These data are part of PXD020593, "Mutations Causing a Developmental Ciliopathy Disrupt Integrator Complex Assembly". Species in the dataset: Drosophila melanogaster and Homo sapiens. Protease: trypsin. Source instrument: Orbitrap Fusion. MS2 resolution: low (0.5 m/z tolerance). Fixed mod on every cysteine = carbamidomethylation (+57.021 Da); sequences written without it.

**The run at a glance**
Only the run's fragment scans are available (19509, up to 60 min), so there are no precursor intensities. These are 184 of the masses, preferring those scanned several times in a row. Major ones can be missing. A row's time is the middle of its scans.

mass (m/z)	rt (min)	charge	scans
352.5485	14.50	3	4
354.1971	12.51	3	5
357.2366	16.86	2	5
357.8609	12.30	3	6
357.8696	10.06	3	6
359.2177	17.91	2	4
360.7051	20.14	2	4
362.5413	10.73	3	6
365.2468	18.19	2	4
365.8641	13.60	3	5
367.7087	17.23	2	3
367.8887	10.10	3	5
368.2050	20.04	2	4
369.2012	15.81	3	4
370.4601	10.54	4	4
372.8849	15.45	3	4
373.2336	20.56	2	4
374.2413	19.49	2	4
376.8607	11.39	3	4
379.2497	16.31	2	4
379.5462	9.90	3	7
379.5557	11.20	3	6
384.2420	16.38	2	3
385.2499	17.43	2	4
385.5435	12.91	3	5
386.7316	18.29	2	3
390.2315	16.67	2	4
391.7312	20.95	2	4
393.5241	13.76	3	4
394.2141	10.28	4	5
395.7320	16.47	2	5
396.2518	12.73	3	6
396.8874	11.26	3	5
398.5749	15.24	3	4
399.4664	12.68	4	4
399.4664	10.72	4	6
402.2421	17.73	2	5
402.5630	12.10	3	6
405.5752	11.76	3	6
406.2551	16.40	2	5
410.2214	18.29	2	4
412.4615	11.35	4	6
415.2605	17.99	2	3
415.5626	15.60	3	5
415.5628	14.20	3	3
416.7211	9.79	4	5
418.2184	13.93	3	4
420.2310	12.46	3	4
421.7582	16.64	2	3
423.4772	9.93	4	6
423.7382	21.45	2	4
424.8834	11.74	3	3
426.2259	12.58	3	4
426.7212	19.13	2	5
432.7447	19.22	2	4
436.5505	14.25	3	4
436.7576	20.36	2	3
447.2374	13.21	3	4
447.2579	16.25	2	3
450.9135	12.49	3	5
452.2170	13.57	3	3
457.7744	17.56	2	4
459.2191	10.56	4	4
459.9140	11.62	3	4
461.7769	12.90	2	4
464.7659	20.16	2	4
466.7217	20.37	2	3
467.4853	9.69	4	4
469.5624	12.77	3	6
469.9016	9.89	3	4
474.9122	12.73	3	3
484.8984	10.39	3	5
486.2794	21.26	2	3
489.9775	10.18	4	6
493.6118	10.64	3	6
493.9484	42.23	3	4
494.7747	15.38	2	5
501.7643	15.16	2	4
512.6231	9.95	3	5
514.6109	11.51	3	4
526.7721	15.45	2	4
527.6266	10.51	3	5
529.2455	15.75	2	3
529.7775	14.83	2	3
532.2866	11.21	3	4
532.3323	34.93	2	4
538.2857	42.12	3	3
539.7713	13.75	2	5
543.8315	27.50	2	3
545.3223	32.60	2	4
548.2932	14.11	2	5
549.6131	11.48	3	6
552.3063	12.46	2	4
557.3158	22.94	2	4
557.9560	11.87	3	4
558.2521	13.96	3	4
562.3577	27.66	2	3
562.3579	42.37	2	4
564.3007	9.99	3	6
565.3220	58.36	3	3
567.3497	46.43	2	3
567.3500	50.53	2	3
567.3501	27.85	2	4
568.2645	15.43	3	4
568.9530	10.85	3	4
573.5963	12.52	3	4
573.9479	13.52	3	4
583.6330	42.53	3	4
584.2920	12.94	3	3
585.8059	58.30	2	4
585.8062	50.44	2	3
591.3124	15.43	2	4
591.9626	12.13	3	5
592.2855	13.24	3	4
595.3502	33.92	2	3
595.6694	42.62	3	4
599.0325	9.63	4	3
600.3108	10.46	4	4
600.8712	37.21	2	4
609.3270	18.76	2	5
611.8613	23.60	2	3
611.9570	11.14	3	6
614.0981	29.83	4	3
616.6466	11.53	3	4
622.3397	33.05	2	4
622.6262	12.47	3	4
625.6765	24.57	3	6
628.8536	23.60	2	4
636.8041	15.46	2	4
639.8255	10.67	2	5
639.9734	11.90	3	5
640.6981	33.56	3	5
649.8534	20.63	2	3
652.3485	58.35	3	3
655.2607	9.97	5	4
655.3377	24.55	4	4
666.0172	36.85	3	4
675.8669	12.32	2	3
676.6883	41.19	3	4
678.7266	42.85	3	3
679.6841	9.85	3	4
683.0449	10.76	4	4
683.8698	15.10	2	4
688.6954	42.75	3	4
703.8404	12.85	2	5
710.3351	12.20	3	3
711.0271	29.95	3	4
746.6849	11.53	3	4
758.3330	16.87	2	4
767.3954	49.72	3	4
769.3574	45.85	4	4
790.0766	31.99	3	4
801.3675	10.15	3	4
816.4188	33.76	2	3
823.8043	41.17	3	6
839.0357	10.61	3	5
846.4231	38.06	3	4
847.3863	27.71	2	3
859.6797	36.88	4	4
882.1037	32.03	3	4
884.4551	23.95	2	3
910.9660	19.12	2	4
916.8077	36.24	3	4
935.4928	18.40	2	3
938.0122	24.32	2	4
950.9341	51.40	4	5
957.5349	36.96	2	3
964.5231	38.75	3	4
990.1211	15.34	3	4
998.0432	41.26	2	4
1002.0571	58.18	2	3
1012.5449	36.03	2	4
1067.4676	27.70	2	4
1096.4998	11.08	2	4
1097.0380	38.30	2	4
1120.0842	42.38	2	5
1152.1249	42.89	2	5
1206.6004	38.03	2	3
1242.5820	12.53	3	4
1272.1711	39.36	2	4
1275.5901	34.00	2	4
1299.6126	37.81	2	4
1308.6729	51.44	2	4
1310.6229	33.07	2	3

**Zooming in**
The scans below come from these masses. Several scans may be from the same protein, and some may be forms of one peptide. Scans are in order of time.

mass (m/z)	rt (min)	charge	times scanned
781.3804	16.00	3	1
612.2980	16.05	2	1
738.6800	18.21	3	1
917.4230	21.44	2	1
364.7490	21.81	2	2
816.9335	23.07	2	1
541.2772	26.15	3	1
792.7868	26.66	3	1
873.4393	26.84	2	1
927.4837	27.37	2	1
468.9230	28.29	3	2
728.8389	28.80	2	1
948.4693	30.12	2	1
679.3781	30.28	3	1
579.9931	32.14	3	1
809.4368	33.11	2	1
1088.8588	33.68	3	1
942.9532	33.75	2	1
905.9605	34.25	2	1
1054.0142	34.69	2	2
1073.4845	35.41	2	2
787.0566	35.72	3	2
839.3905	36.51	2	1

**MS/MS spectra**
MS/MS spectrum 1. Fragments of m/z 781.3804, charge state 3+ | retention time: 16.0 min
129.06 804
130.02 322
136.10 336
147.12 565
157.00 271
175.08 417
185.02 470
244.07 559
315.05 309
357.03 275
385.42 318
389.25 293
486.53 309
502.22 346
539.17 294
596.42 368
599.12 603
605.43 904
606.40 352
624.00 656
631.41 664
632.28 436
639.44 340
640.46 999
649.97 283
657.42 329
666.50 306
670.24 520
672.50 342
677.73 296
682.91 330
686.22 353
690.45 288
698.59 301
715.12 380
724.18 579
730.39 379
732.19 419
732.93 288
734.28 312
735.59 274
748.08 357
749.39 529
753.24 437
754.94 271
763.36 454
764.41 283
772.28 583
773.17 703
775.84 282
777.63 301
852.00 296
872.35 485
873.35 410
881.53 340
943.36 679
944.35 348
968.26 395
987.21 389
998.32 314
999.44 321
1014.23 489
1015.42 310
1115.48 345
Ranked matches: {"KSAEKPTDAAMDVDNVAPEEPK": "fairly high, 90%"}
Protein: Smallminded, isoform A (smid, Q9VS62, Drosophila melanogaster)
Peaks accounted for: y1-H2O at 129.06; y1 at 147.12; y2 at 244.07; y4 at 502.22; y5 at 599.12; y6 at 670.24; y12 2+ at 672.50; y19 3+ at 686.22; b14 2+ at 730.39; b21 3+ or y21-H2O 3+ at 732.93; b17 2+ at 872.35; y9 at 998.32; b10 at 999.44

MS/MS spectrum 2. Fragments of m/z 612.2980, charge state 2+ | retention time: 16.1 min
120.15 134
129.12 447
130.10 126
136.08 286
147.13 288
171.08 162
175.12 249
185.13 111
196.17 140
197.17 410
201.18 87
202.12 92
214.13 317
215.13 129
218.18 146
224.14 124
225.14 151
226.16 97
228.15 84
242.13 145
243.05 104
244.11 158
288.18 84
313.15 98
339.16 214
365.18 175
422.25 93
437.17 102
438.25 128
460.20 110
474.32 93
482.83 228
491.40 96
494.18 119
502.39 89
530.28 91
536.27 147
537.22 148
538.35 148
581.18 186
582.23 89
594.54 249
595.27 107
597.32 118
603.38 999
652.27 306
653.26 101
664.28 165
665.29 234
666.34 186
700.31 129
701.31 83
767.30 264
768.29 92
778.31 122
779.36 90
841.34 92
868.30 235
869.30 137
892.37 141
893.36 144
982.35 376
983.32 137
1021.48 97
Ranked matches: {"QLNTDASEFAK": "high, 99%"}
Protein: GH05836p (Dmel\CG10139, Q7K5M2, Drosophila melanogaster)
Peaks accounted for: Imm-F at 120.15; y1-H2O at 129.12; y1 at 147.13; a2 at 214.13; y2 at 218.18; b2-H2O at 224.14; b2-NH3 at 225.14; b2 at 242.13; b3-NH3 at 339.16; y3 at 365.18; y4 at 494.18; y5 at 581.18; y5 iso1 at 582.23; precursor-H2O 2+ at 603.38; y6 at 652.27; y6 iso1 at 653.26; y7 at 767.30; y7 iso1 at 768.29; b8-H2O at 841.34; y8 at 868.30; y8 iso1 at 869.30; y9 at 982.35; y9 iso1 at 983.32

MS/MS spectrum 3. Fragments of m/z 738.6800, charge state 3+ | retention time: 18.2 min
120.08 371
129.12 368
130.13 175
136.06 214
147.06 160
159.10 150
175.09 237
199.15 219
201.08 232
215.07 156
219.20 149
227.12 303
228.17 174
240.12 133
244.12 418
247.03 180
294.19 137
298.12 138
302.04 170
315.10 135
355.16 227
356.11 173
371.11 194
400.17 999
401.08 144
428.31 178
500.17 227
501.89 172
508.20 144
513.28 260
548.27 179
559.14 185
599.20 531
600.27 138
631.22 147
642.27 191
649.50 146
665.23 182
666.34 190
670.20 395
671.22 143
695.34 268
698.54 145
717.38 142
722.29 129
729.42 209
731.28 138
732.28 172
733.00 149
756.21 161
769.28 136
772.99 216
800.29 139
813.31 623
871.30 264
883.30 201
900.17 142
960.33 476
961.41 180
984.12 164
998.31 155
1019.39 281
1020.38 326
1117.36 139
Compared with scan 1, this peptide measures about 128.10 Da lighter. The peaks in common include that scan's y1, y2, y5, y6 and y9. Shifted by that mass, divided by the ion's charge: scan 1's b10 to 871.30 (b9 here), b14 2+ to 666.34 (b13 2+ here).
Ranked matches: {"SAEKPTDAAMDVDNVAPEEPK": "high, 99%"}
Protein: Smallminded, isoform A (smid, Q9VS62, Drosophila melanogaster)
Peaks accounted for: y1 at 147.06; b2 at 159.10; y2 at 244.12; b10 2+ at 501.89; b5 at 513.28; b11 2+ at 559.14; y5 at 599.20; y5 iso1 at 600.27; b13 2+ at 666.34; y6 at 670.20; y6 iso1 at 671.22; y7 at 769.28; b15 2+ at 772.99; b8 at 800.29; b9 at 871.30; y8 at 883.30; y9 at 998.31; b11 at 1117.36

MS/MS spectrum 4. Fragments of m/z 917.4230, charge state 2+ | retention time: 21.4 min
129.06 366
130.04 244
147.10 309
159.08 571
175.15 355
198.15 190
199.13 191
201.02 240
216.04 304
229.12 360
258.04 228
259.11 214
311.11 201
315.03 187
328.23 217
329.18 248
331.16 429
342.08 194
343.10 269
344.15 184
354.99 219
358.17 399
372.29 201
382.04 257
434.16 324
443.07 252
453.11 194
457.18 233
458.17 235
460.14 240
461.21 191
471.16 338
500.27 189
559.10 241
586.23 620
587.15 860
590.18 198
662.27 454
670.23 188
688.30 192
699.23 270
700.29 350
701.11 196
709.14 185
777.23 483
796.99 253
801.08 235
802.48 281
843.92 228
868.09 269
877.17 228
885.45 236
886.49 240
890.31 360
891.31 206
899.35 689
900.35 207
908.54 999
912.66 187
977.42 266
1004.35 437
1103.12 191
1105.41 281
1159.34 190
Ranked matches: {"QSLNNGDTNLDDLCVR": "high, 99%"}
Protein: Smallminded, isoform A (smid, Q9VS62, Drosophila melanogaster)
Peaks accounted for: y1 at 175.15; b2 at 216.04; b3-H2O at 311.11; b3 at 329.18; y3 at 434.16; b4 at 443.07; a6 at 586.23; y5 at 662.27; y6 at 777.23; y7 at 890.31; y7 iso1 at 891.31; precursor-H2O 2+ at 908.54; y8 at 1004.35; y9 at 1105.41

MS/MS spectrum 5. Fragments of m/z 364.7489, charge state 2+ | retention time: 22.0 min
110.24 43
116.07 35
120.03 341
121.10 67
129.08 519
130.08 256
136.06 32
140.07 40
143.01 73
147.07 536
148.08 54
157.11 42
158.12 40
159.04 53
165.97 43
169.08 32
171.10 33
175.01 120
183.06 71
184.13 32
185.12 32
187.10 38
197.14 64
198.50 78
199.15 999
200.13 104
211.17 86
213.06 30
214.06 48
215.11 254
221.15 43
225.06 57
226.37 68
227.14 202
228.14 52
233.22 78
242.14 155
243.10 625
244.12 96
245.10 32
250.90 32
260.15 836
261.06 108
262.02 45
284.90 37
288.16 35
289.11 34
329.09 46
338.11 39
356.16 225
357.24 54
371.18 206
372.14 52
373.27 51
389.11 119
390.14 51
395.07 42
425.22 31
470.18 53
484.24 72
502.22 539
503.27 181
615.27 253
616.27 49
Ranked matches: none found

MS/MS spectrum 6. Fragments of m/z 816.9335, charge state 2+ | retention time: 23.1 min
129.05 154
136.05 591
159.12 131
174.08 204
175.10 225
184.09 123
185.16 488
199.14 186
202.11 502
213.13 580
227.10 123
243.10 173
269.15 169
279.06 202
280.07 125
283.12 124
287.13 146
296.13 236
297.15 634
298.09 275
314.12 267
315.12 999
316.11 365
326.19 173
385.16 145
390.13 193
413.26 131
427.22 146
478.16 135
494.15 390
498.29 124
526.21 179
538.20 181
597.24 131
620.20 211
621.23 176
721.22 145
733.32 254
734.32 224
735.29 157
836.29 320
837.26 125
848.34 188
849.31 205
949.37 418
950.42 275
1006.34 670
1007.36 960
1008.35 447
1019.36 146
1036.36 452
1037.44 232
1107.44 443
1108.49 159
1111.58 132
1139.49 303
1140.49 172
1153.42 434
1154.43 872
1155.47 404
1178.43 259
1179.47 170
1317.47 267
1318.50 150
Ranked matches: {"VILEAASIDRAPTYN": "high, 99%"}
Protein: GH05836p (Dmel\CG10139, Q7K5M2, Drosophila melanogaster)
Peaks accounted for: Imm-Y at 136.05; a2 at 185.16; b2 at 213.13; y2-NH3 at 279.06; y2 at 296.13; b3 at 326.19; a4 at 427.22; y4 at 494.15; a5 at 498.29; b5 at 526.21; b6 at 597.24; y6 at 721.22; y7 at 836.29; y7 iso1 at 837.26; y8 at 949.37; y8 iso1 at 950.42; y9-NH3 at 1019.36; y9 at 1036.36; y9 iso1 at 1037.44; y10 at 1107.44; y10 iso1 at 1108.49; a11 at 1111.58; b11 at 1139.49; b11 iso1 at 1140.49; y11 at 1178.43; y11 iso1 at 1179.47

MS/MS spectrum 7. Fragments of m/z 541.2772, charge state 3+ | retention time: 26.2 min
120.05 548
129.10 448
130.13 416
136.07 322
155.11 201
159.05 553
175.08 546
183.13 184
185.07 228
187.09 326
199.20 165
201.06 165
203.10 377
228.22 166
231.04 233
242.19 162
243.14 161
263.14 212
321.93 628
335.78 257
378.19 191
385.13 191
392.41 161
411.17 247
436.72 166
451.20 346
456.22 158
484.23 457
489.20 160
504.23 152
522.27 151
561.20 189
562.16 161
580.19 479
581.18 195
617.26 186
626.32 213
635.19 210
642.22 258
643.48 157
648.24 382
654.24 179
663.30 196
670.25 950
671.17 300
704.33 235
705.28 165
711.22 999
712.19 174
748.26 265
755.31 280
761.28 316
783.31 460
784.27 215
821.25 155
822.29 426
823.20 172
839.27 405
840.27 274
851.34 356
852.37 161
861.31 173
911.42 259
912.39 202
Ranked matches: {"LRDVWLQMEEFR": "high, 99%"}
Protein: GH05836p (Dmel\CG10139, Q7K5M2, Drosophila melanogaster)
Peaks accounted for: Imm-F at 120.05; Imm-W at 159.05; y1 at 175.08; a2 at 242.19; b5 2+ at 335.78; b3 at 385.13; b6 2+ at 392.41; y3 at 451.20; b7 2+ or a4 at 456.22; b4 at 484.23; y4 at 580.19; y4 iso1 at 581.18; b5 at 670.25; b5 iso1 at 671.17; y5 at 711.22; y5 iso1 at 712.19; y11 2+ at 755.31; b6 at 783.31; b6 iso1 at 784.27; y6 at 839.27; y6 iso1 at 840.27; b7 at 911.42

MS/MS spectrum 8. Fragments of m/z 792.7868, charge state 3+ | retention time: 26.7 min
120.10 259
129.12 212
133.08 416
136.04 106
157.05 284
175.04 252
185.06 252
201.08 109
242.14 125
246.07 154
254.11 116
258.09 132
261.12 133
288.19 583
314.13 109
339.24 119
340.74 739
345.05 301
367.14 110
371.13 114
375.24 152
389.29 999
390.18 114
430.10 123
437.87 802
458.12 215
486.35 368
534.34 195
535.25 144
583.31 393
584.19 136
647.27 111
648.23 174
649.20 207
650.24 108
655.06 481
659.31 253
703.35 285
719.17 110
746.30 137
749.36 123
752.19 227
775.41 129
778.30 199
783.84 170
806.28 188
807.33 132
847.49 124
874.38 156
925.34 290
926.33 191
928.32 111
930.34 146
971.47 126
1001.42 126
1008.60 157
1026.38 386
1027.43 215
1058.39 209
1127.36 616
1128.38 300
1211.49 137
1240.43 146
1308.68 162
Ranked matches: {"VVRPMPPPPPPPIAALSPGLASSK": "high, 99%"}
Protein: Anillin (scra, Q9V4P1, Drosophila melanogaster)
Peaks accounted for: y1-H2O at 129.12; b6 2+ at 340.74; y4-NH3 at 375.24; b7 2+ at 389.29; b8 2+ at 437.87; b9 2+ at 486.35; b5 at 583.31; b5 iso1 at 584.19; y14 2+ at 655.06; y7 at 659.31; y15 2+ at 703.35; y8 at 746.30; y16 2+ at 752.19; b8 at 874.38; y10 at 930.34; b9 at 971.47; y11 at 1001.42; y14 at 1308.68

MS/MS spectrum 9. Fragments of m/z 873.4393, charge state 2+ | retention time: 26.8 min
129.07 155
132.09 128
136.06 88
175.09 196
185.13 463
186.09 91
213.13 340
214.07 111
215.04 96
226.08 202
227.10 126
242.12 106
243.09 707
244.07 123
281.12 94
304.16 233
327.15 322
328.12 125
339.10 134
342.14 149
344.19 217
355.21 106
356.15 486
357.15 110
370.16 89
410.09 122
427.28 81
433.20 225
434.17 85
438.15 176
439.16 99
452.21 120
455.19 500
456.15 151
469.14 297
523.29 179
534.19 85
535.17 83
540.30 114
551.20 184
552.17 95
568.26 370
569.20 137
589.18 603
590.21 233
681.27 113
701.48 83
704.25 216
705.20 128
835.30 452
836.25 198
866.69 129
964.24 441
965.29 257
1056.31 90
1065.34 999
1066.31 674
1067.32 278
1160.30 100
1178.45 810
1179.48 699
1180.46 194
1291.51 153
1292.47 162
Ranked matches: {"IVNQLLTEMDGVEER": "high, 99%"}
Protein: Smallminded, isoform A (smid, Q9VS62, Drosophila melanogaster)
Peaks accounted for: y1 at 175.09; a2 at 185.13; b2 at 213.13; y2 at 304.16; b3 at 327.15; a4 at 427.28; y3 at 433.20; y3 iso1 at 434.17; b4-NH3 at 438.15; b4 at 455.19; b4 iso1 at 456.15; a5 at 540.30; b5-NH3 at 551.20; b5 at 568.26; b5 iso1 at 569.20; y5 at 589.18; y5 iso1 at 590.21; b6 at 681.27; y6 at 704.25; y6 iso1 at 705.20; y7 at 835.30; y7 iso1 at 836.25; y8 at 964.24; y8 iso1 at 965.29; y9 at 1065.34; y9 iso1 at 1066.31; y10 at 1178.45; y10 iso1 at 1179.48; y11 at 1291.51

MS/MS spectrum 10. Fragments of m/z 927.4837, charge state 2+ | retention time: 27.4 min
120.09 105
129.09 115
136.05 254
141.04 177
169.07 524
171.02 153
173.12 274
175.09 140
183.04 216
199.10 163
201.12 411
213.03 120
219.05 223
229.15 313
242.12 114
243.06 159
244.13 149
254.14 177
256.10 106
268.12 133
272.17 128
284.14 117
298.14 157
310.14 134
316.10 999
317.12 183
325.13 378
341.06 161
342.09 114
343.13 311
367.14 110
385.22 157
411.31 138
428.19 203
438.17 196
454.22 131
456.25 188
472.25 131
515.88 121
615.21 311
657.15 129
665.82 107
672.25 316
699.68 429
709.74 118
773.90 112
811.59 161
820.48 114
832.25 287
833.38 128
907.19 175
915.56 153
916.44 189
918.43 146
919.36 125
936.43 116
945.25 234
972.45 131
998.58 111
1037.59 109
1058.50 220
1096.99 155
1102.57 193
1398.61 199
Ranked matches: {"LGLTAPSGVLLCGPPGCGK": "high, 99%"}
Protein: Smallminded, isoform A (smid, Q9VS62, Drosophila melanogaster)
Peaks accounted for: y1-H2O at 129.09; b2 at 171.02; a3 at 256.10; b3 at 284.14; b4-H2O at 367.14; b4 at 385.22; a5 at 428.19; b5-H2O at 438.17; b5 at 456.25; y6 at 615.21; y7 at 672.25; y14 2+ at 699.68; y8 at 832.25; y8 iso1 at 833.38; precursor-H2O 2+ at 918.43; y9 at 945.25; y10 at 1058.50; y14 at 1398.61

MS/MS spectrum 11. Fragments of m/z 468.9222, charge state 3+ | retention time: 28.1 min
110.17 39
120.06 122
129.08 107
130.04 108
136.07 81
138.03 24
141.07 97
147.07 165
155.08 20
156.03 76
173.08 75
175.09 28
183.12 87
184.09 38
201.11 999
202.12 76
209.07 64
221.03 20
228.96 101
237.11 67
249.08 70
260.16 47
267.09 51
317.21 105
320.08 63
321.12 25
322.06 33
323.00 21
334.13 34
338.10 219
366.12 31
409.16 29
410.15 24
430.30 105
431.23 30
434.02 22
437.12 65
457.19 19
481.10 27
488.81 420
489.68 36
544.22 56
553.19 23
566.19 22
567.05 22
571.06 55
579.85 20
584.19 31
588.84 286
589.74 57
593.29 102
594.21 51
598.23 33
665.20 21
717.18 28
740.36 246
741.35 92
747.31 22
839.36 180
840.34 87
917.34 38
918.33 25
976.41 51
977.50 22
Ranked matches: {"DLAEHVFYLGLK": "high, 99%"}
Protein: RE36666p (Dmel\CG1092, Q9VMZ9, Drosophila melanogaster)
Peaks accounted for: Imm-F at 120.06; y1-H2O at 129.08; y1-NH3 at 130.04; Imm-Y at 136.07; y1 at 147.07; a2 at 201.11; b2 at 228.96; y2 at 260.16; y3 at 317.21; y4 at 430.30; y4 iso1 at 431.23; y8 2+ at 488.81; y9 2+ at 553.19; b5 at 566.19; y10 2+ at 588.84; y5 at 593.29; y5 iso1 at 594.21; b6 at 665.20; y6 at 740.36; y6 iso1 at 741.35; y7 at 839.36; y7 iso1 at 840.34; y8 at 976.41; y8 iso1 at 977.50

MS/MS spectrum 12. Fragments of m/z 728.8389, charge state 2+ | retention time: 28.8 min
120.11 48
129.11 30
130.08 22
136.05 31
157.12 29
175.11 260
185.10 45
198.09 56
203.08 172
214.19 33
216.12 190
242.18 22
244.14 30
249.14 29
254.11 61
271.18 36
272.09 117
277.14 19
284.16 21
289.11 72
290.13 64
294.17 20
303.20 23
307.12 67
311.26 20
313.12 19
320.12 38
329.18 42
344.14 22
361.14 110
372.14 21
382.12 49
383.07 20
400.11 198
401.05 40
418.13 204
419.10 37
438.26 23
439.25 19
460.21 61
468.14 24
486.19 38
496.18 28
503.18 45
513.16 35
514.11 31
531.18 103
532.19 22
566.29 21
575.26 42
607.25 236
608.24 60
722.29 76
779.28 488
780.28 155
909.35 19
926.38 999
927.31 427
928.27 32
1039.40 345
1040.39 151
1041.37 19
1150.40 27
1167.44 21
Ranked matches: {"DSSQIFGDFVADR": "high, 99%"}
Protein: GH05836p (Dmel\CG10139, Q7K5M2, Drosophila melanogaster)
Peaks accounted for: Imm-F at 120.11; y1-H2O at 157.12; y1 at 175.11; b2-H2O at 185.10; b2 at 203.08; b3-H2O or y2-H2O at 272.09; y3-NH3 at 344.14; y3 at 361.14; b4-H2O at 400.11; b4 at 418.13; b4 iso1 at 419.10; y4 at 460.21; a5 at 503.18; b5-H2O at 513.16; b5 at 531.18; b5 iso1 at 532.19; y5 at 607.25; y5 iso1 at 608.24; y6 at 722.29; y7 at 779.28; y7 iso1 at 780.28; y8-NH3 at 909.35; y8 at 926.38; y8 iso1 at 927.31; y9 at 1039.40; y9 iso1 at 1040.39

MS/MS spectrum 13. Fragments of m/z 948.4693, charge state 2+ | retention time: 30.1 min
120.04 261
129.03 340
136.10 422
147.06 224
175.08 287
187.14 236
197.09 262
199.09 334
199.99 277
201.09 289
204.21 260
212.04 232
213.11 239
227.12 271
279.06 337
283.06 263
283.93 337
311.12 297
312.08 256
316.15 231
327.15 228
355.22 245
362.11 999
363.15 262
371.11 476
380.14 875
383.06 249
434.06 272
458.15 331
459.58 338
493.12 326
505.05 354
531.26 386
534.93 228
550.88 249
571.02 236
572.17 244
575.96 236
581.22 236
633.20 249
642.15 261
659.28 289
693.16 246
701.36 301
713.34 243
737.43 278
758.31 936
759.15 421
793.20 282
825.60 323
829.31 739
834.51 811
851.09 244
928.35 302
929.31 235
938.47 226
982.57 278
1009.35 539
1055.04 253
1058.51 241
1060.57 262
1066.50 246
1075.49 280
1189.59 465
Ranked matches: {"DYTMPVNFVAGGIQQAGK": "high, 99%"}
Protein: Septin-interacting protein 1 (sip1, Q9Y103, Drosophila melanogaster)
Peaks accounted for: Imm-F at 120.04; y1-H2O at 129.03; Imm-Y at 136.10; y1 at 147.06; y2-NH3 at 187.14; y2 at 204.21; b2 at 279.06; b3-H2O at 362.11; b3-H2O iso1 at 363.15; b3 at 380.14; b4-H2O at 493.12; y5 at 531.26; y7 at 701.36; y8 at 758.31; y8 iso1 at 759.15; y9 at 829.31; y10 at 928.35; y11-NH3 at 1058.51; y11 at 1075.49; y12 at 1189.59

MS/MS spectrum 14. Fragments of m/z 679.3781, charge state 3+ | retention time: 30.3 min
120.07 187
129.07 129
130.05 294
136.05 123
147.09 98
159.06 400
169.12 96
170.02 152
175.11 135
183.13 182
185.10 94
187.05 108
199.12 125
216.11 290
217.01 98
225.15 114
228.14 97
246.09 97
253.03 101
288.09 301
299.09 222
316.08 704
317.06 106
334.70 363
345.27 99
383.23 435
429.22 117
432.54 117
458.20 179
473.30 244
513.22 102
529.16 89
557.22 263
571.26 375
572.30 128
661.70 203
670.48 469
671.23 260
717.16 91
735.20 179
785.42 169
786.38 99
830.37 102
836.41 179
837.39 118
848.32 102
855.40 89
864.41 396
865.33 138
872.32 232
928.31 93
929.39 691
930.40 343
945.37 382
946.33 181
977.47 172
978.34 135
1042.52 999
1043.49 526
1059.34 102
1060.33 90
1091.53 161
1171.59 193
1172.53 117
Ranked matches: no confident match

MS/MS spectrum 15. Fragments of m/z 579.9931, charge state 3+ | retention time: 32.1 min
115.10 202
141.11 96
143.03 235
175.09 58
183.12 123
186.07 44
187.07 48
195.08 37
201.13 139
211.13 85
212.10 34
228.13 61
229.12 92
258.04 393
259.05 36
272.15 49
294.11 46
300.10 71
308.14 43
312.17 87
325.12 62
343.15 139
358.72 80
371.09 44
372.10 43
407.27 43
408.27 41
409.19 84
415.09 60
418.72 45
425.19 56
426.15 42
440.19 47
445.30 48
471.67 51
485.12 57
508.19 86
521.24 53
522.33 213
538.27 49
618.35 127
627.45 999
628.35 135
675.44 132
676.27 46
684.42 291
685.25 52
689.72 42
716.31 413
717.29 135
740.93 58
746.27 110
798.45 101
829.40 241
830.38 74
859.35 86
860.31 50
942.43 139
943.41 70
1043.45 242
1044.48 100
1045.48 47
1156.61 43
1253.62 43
Ranked matches: {"AADLNPLTLLHAVAYR": "high, 99%"}
Protein: Actin-related protein 8 (Arp8, Q9VX09, Drosophila melanogaster)
Peaks accounted for: a2 at 115.10; b2 at 143.03; y1 at 175.09; b3 at 258.04; a4 at 343.15; y6 2+ at 358.72; b4 at 371.09; y3 at 409.19; y8 2+ at 471.67; b5 at 485.12; y4 at 508.19; y9 2+ at 522.33; y11-H2O 2+ at 618.35; y11 2+ at 627.45; y12-H2O 2+ at 675.44; y12 2+ at 684.42; y6 at 716.31; y6 iso1 at 717.29; y13 2+ at 740.93; y14 2+ at 798.45; y7 at 829.40; y7 iso1 at 830.38; y8 at 942.43; y8 iso1 at 943.41; y9 at 1043.45; y9 iso1 at 1044.48; y10 at 1156.61; y11 at 1253.62

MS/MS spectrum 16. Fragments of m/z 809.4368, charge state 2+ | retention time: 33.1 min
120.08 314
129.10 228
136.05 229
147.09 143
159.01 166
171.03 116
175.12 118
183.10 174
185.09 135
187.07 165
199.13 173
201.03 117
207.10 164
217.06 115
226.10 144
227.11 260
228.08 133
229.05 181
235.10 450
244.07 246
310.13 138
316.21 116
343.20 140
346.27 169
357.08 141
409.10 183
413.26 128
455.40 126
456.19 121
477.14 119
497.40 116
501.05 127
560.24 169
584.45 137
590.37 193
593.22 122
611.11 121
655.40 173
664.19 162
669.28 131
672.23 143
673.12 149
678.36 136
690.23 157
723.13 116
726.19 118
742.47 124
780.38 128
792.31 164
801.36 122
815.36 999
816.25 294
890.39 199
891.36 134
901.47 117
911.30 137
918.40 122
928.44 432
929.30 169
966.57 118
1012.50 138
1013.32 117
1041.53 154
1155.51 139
Ranked matches: {"SFVENLLPQLMAQK": "high, 99%"}
Protein: Vacuolar protein sorting-associated protein 33A (car, Q9Y1I2, Drosophila melanogaster)
Peaks accounted for: Imm-F at 120.08; y1-H2O at 129.10; y1 at 147.09; a2 at 207.10; b2-H2O at 217.06; b2 at 235.10; b3-H2O at 316.21; y3 at 346.27; y4 at 477.14; b5-NH3 at 560.24; y5 at 590.37; b6-H2O at 672.23; b6 at 690.23; y7 at 815.36; y7 iso1 at 816.25; y8 at 928.44; y8 iso1 at 929.30; y9 at 1041.53; y10 at 1155.51

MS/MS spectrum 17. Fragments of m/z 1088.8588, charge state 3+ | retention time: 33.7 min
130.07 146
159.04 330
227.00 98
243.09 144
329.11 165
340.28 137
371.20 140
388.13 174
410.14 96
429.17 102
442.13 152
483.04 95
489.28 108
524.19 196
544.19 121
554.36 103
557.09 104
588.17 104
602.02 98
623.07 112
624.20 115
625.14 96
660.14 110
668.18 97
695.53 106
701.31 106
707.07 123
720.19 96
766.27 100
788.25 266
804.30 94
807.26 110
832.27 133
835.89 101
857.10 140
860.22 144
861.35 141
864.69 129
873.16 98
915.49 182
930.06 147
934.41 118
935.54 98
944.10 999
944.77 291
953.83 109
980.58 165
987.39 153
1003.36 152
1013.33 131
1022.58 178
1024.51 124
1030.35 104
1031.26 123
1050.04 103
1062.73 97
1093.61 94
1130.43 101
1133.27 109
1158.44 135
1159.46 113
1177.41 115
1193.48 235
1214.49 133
Ranked matches: {"AAWIDYSAWINSPPQNSGIYDQENGVLQK": "fairly high, 90%"}
Protein: RE36666p (Dmel\CG1092, Q9VMZ9, Drosophila melanogaster)
Peaks accounted for: Imm-W at 159.04; b3 at 329.11; y3 at 388.13; b4 at 442.13; y5 at 544.19; b5 at 557.09; b6 at 720.19; b7 at 807.26; y8 at 915.49; y17 2+ at 944.10; y18 2+ at 987.39; y9 at 1030.35; b10 at 1177.41; y10 at 1193.48

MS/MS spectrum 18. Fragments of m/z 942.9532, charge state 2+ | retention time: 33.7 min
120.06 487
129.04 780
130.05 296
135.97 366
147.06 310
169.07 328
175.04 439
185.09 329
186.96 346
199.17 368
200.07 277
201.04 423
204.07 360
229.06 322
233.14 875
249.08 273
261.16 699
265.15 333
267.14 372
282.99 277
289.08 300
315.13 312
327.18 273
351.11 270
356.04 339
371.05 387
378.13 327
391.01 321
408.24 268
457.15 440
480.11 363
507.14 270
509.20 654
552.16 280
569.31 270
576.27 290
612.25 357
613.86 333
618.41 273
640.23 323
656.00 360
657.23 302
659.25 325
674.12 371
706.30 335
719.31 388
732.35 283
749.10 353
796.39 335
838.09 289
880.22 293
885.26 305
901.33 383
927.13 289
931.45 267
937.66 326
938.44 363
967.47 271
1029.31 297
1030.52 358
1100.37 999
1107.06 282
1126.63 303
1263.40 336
Ranked matches: {"IFFTLYAQNFCEFGK": "high, 99%"}
Protein: RE36666p (Dmel\CG1092, Q9VMZ9, Drosophila melanogaster)
Peaks accounted for: Imm-F at 120.06; y1-H2O at 129.04; Imm-Y at 135.97; y1 at 147.06; y2 at 204.07; a2 at 233.14; b2 at 261.16; y3 at 351.11; b3 at 408.24; y4 at 480.11; b4 at 509.20; y5 at 640.23; y7 at 901.33; b8-NH3 at 967.47; y8 at 1029.31; y9 at 1100.37; y10 at 1263.40

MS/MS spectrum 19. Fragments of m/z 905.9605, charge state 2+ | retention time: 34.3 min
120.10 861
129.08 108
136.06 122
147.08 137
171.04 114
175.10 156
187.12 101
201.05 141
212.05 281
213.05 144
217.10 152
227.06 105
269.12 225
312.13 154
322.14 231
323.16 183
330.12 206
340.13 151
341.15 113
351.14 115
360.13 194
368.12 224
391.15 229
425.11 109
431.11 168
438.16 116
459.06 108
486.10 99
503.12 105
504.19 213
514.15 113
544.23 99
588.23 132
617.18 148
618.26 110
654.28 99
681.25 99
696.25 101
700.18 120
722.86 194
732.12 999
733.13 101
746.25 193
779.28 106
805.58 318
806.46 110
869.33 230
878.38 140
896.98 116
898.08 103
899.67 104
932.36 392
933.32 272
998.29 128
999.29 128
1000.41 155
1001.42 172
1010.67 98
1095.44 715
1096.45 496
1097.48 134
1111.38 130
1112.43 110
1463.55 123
Ranked matches: {"LSFPNGVYWELLSER picked at isotope +1": "fairly high, 90%"}
Protein: LD30155p (lost, Q9VN21, Drosophila melanogaster)
Peaks accounted for: Imm-F at 120.10; Imm-Y at 136.06; y1 at 175.10; b2 at 201.05; b3-H2O at 330.12; y3 at 391.15; y4 at 504.19; a6 at 588.23; y12 2+ at 732.12; y6 at 746.25; y13 2+ at 805.58; b8 at 878.38; y7 at 932.36; y7 iso1 at 933.32; y8 at 1095.44; y8 iso1 at 1096.45

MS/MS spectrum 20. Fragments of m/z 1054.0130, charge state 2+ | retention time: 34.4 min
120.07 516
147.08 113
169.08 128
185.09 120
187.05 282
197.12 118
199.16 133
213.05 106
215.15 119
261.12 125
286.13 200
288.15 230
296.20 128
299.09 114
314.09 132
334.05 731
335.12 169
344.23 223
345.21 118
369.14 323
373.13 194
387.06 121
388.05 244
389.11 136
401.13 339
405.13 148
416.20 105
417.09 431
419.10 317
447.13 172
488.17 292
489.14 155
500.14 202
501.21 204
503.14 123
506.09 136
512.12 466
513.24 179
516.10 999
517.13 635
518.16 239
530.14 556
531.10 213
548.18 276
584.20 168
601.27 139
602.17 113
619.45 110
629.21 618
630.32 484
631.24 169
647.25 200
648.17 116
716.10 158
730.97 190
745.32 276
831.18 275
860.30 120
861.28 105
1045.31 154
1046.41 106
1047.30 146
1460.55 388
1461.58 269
Ranked matches: {"EGFITVPDTTWDDIGALEK": "high, 99%"}
Protein: Smallminded, isoform A (smid, Q9VS62, Drosophila melanogaster)
Peaks accounted for: Imm-F at 120.07; y1 at 147.08; b2-H2O at 169.08; b2 at 187.05; b3 at 334.05; y3 at 389.11; a4 at 419.10; b4 at 447.13; y5-NH3 at 500.14; b5-H2O at 530.14; b5-H2O iso1 at 531.10; b5 at 548.18; b6-H2O at 629.21; y6 at 630.32; y6 iso1 at 631.24; b6 at 647.25; y13 2+ at 730.97; y7 at 745.32; y8 at 860.30; y9 at 1046.41; y13 at 1460.55; y13 iso1 at 1461.58

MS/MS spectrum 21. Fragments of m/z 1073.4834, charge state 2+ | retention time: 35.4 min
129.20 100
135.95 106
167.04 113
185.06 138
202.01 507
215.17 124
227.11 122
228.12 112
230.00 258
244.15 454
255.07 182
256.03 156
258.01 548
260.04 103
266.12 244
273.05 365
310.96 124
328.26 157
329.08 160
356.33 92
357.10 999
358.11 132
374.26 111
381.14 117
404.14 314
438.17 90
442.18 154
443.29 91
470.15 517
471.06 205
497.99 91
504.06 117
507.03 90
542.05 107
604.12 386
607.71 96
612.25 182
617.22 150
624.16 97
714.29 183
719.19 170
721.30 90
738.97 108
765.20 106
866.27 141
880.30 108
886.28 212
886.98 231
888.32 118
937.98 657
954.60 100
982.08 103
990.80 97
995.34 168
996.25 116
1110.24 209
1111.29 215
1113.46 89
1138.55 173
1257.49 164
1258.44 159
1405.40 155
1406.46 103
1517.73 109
Ranked matches: {"NSAPCVIFFDEFDSLCPK": "high, 99%"}
Protein: Smallminded, isoform A (smid, Q9VS62, Drosophila melanogaster)
Peaks accounted for: b2-NH3 at 185.06; b2 at 202.01; y2-NH3 at 227.11; y2 at 244.15; b3-H2O at 255.07; b3 at 273.05; y3 at 404.14; y5 at 604.12; b6-NH3 at 612.25; a7 at 714.29; y6 at 719.19; y7 at 866.27; y8 at 995.34; y8 iso1 at 996.25; y10 at 1257.49; y10 iso1 at 1258.44; y12 at 1517.73

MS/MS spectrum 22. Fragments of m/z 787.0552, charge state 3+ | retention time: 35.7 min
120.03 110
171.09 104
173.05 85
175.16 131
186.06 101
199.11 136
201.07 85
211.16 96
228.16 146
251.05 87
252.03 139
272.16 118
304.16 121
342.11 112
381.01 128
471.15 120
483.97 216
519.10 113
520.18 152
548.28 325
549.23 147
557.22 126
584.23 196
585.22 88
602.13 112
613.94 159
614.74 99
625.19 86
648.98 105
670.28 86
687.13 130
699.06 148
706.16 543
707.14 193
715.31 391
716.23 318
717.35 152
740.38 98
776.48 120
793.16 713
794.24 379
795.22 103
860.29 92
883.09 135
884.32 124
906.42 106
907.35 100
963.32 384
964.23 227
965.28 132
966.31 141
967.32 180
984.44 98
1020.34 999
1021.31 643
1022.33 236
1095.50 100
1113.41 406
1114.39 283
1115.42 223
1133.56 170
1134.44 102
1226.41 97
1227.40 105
Ranked matches: {"MPLMEIPATELIGGISGESEER": "high, 99%"}
Protein: Smallminded, isoform A (smid, Q9VS62, Drosophila melanogaster)
Peaks accounted for: y1 at 175.16; a2 at 201.07; y2 at 304.16; b3 at 342.11; y4 at 520.18; b5-H2O at 584.23; b5-H2O iso1 at 585.22; b5 at 602.13; b11 2+ at 613.94; b12 2+ at 670.28; b13 2+ at 699.06; y6 at 706.16; y6 iso1 at 707.14; b6 at 715.31; y7 at 793.16; y7 iso1 at 794.24; y8 at 906.42; y9 at 963.32; y9 iso1 at 964.23; b9-H2O at 966.31; b9 at 984.44; y10 at 1020.34; y10 iso1 at 1021.31; b10-H2O at 1095.50; b10 at 1113.41; y11 at 1133.56; y11 iso1 at 1134.44; b11 at 1226.41

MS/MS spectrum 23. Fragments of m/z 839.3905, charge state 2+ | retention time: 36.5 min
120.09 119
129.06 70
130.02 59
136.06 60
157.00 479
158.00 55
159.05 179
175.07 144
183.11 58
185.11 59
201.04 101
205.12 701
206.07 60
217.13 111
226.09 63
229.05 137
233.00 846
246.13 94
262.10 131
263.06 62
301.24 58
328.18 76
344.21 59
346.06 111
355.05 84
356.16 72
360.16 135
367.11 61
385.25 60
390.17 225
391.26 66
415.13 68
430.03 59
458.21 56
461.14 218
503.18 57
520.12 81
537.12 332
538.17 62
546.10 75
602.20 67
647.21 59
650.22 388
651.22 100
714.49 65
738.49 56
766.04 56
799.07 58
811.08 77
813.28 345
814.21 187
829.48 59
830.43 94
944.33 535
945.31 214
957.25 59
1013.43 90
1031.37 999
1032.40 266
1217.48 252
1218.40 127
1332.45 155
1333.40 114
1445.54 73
Ranked matches: {"TMLDWSMYLFQSR": "high, 99%"}
Protein: RE36666p (Dmel\CG1092, Q9VMZ9, Drosophila melanogaster)
Peaks accounted for: Imm-F at 120.09; Imm-Y at 136.06; y1-H2O at 157.00; Imm-W at 159.05; y1 at 175.07; a2 at 205.12; b2 at 233.00; y2 at 262.10; b3-H2O at 328.18; b3 at 346.06; y3 at 390.17; y3 iso1 at 391.26; b4 at 461.14; y4-NH3 at 520.12; y4 at 537.12; y4 iso1 at 538.17; b5 at 647.21; y5 at 650.22; y5 iso1 at 651.22; y6 at 813.28; y6 iso1 at 814.21; precursor-H2O 2+ at 830.43; y7 at 944.33; y7 iso1 at 945.31; y8-H2O at 1013.43; y8 at 1031.37; y8 iso1 at 1032.40; y9 at 1217.48; y9 iso1 at 1218.40; y10 at 1332.45; y10 iso1 at 1333.40; y11 at 1445.54

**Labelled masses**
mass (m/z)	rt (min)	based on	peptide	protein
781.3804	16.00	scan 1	KSAEKPTDAAMDVDNVAPEEPK	smid
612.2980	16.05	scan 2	QLNTDASEFAK	GH05836p (Q7K5M2)
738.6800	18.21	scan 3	SAEKPTDAAMDVDNVAPEEPK	smid
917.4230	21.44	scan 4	QSLNNGDTNLDDLCVR	smid
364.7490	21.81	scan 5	unlabelled	-
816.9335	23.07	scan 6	VILEAASIDRAPTYN	GH05836p (Q7K5M2)
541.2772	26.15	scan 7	LRDVWLQMEEFR	GH05836p (Q7K5M2)
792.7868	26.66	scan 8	VVRPMPPPPPPPIAALSPGLASSK	scra
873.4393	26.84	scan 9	IVNQLLTEMDGVEER	smid
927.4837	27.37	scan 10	LGLTAPSGVLLCGPPGCGK	smid
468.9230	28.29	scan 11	DLAEHVFYLGLK	RE36666p (Q9VMZ9)
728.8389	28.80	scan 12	DSSQIFGDFVADR	GH05836p (Q7K5M2)
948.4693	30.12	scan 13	DYTMPVNFVAGGIQQAGK	sip1
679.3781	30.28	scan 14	unlabelled	-
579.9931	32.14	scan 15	AADLNPLTLLHAVAYR	Arp8
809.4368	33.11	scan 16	SFVENLLPQLMAQK	car
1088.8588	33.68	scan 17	AAWIDYSAWINSPPQNSGIYDQENGVLQK	RE36666p (Q9VMZ9)
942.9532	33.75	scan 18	IFFTLYAQNFCEFGK	RE36666p (Q9VMZ9)
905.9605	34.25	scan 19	LSFPNGVYWELLSER picked at isotope +1	lost
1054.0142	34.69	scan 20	EGFITVPDTTWDDIGALEK	smid
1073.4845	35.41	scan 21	NSAPCVIFFDEFDSLCPK	smid
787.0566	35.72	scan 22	MPLMEIPATELIGGISGESEER	smid
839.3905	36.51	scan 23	TMLDWSMYLFQSR	RE36666p (Q9VMZ9)

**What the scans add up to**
- Scans 1, 3, 4, 9, 10, 20, 21 and 22: 8 peptides of Smallminded, isoform A (smid, Q9VS62, Drosophila melanogaster). These scans cover residues 310-331, 569-590, 651-669, 691-709, 753-770, 784-798 and 888-903 of its 944 residues.
- Scans 2, 6, 7 and 12: 4 peptides of GH05836p (Dmel\CG10139, Q7K5M2, Drosophila melanogaster). These scans cover residues 8-19, 179-191, 194-204 and 210-224 of its 224 residues.
- Scans 11, 17, 18 and 23: 4 peptides of RE36666p (Dmel\CG1092, Q9VMZ9, Drosophila melanogaster). These scans cover residues 234-246, 310-338 and 346-372 of its 394 residues.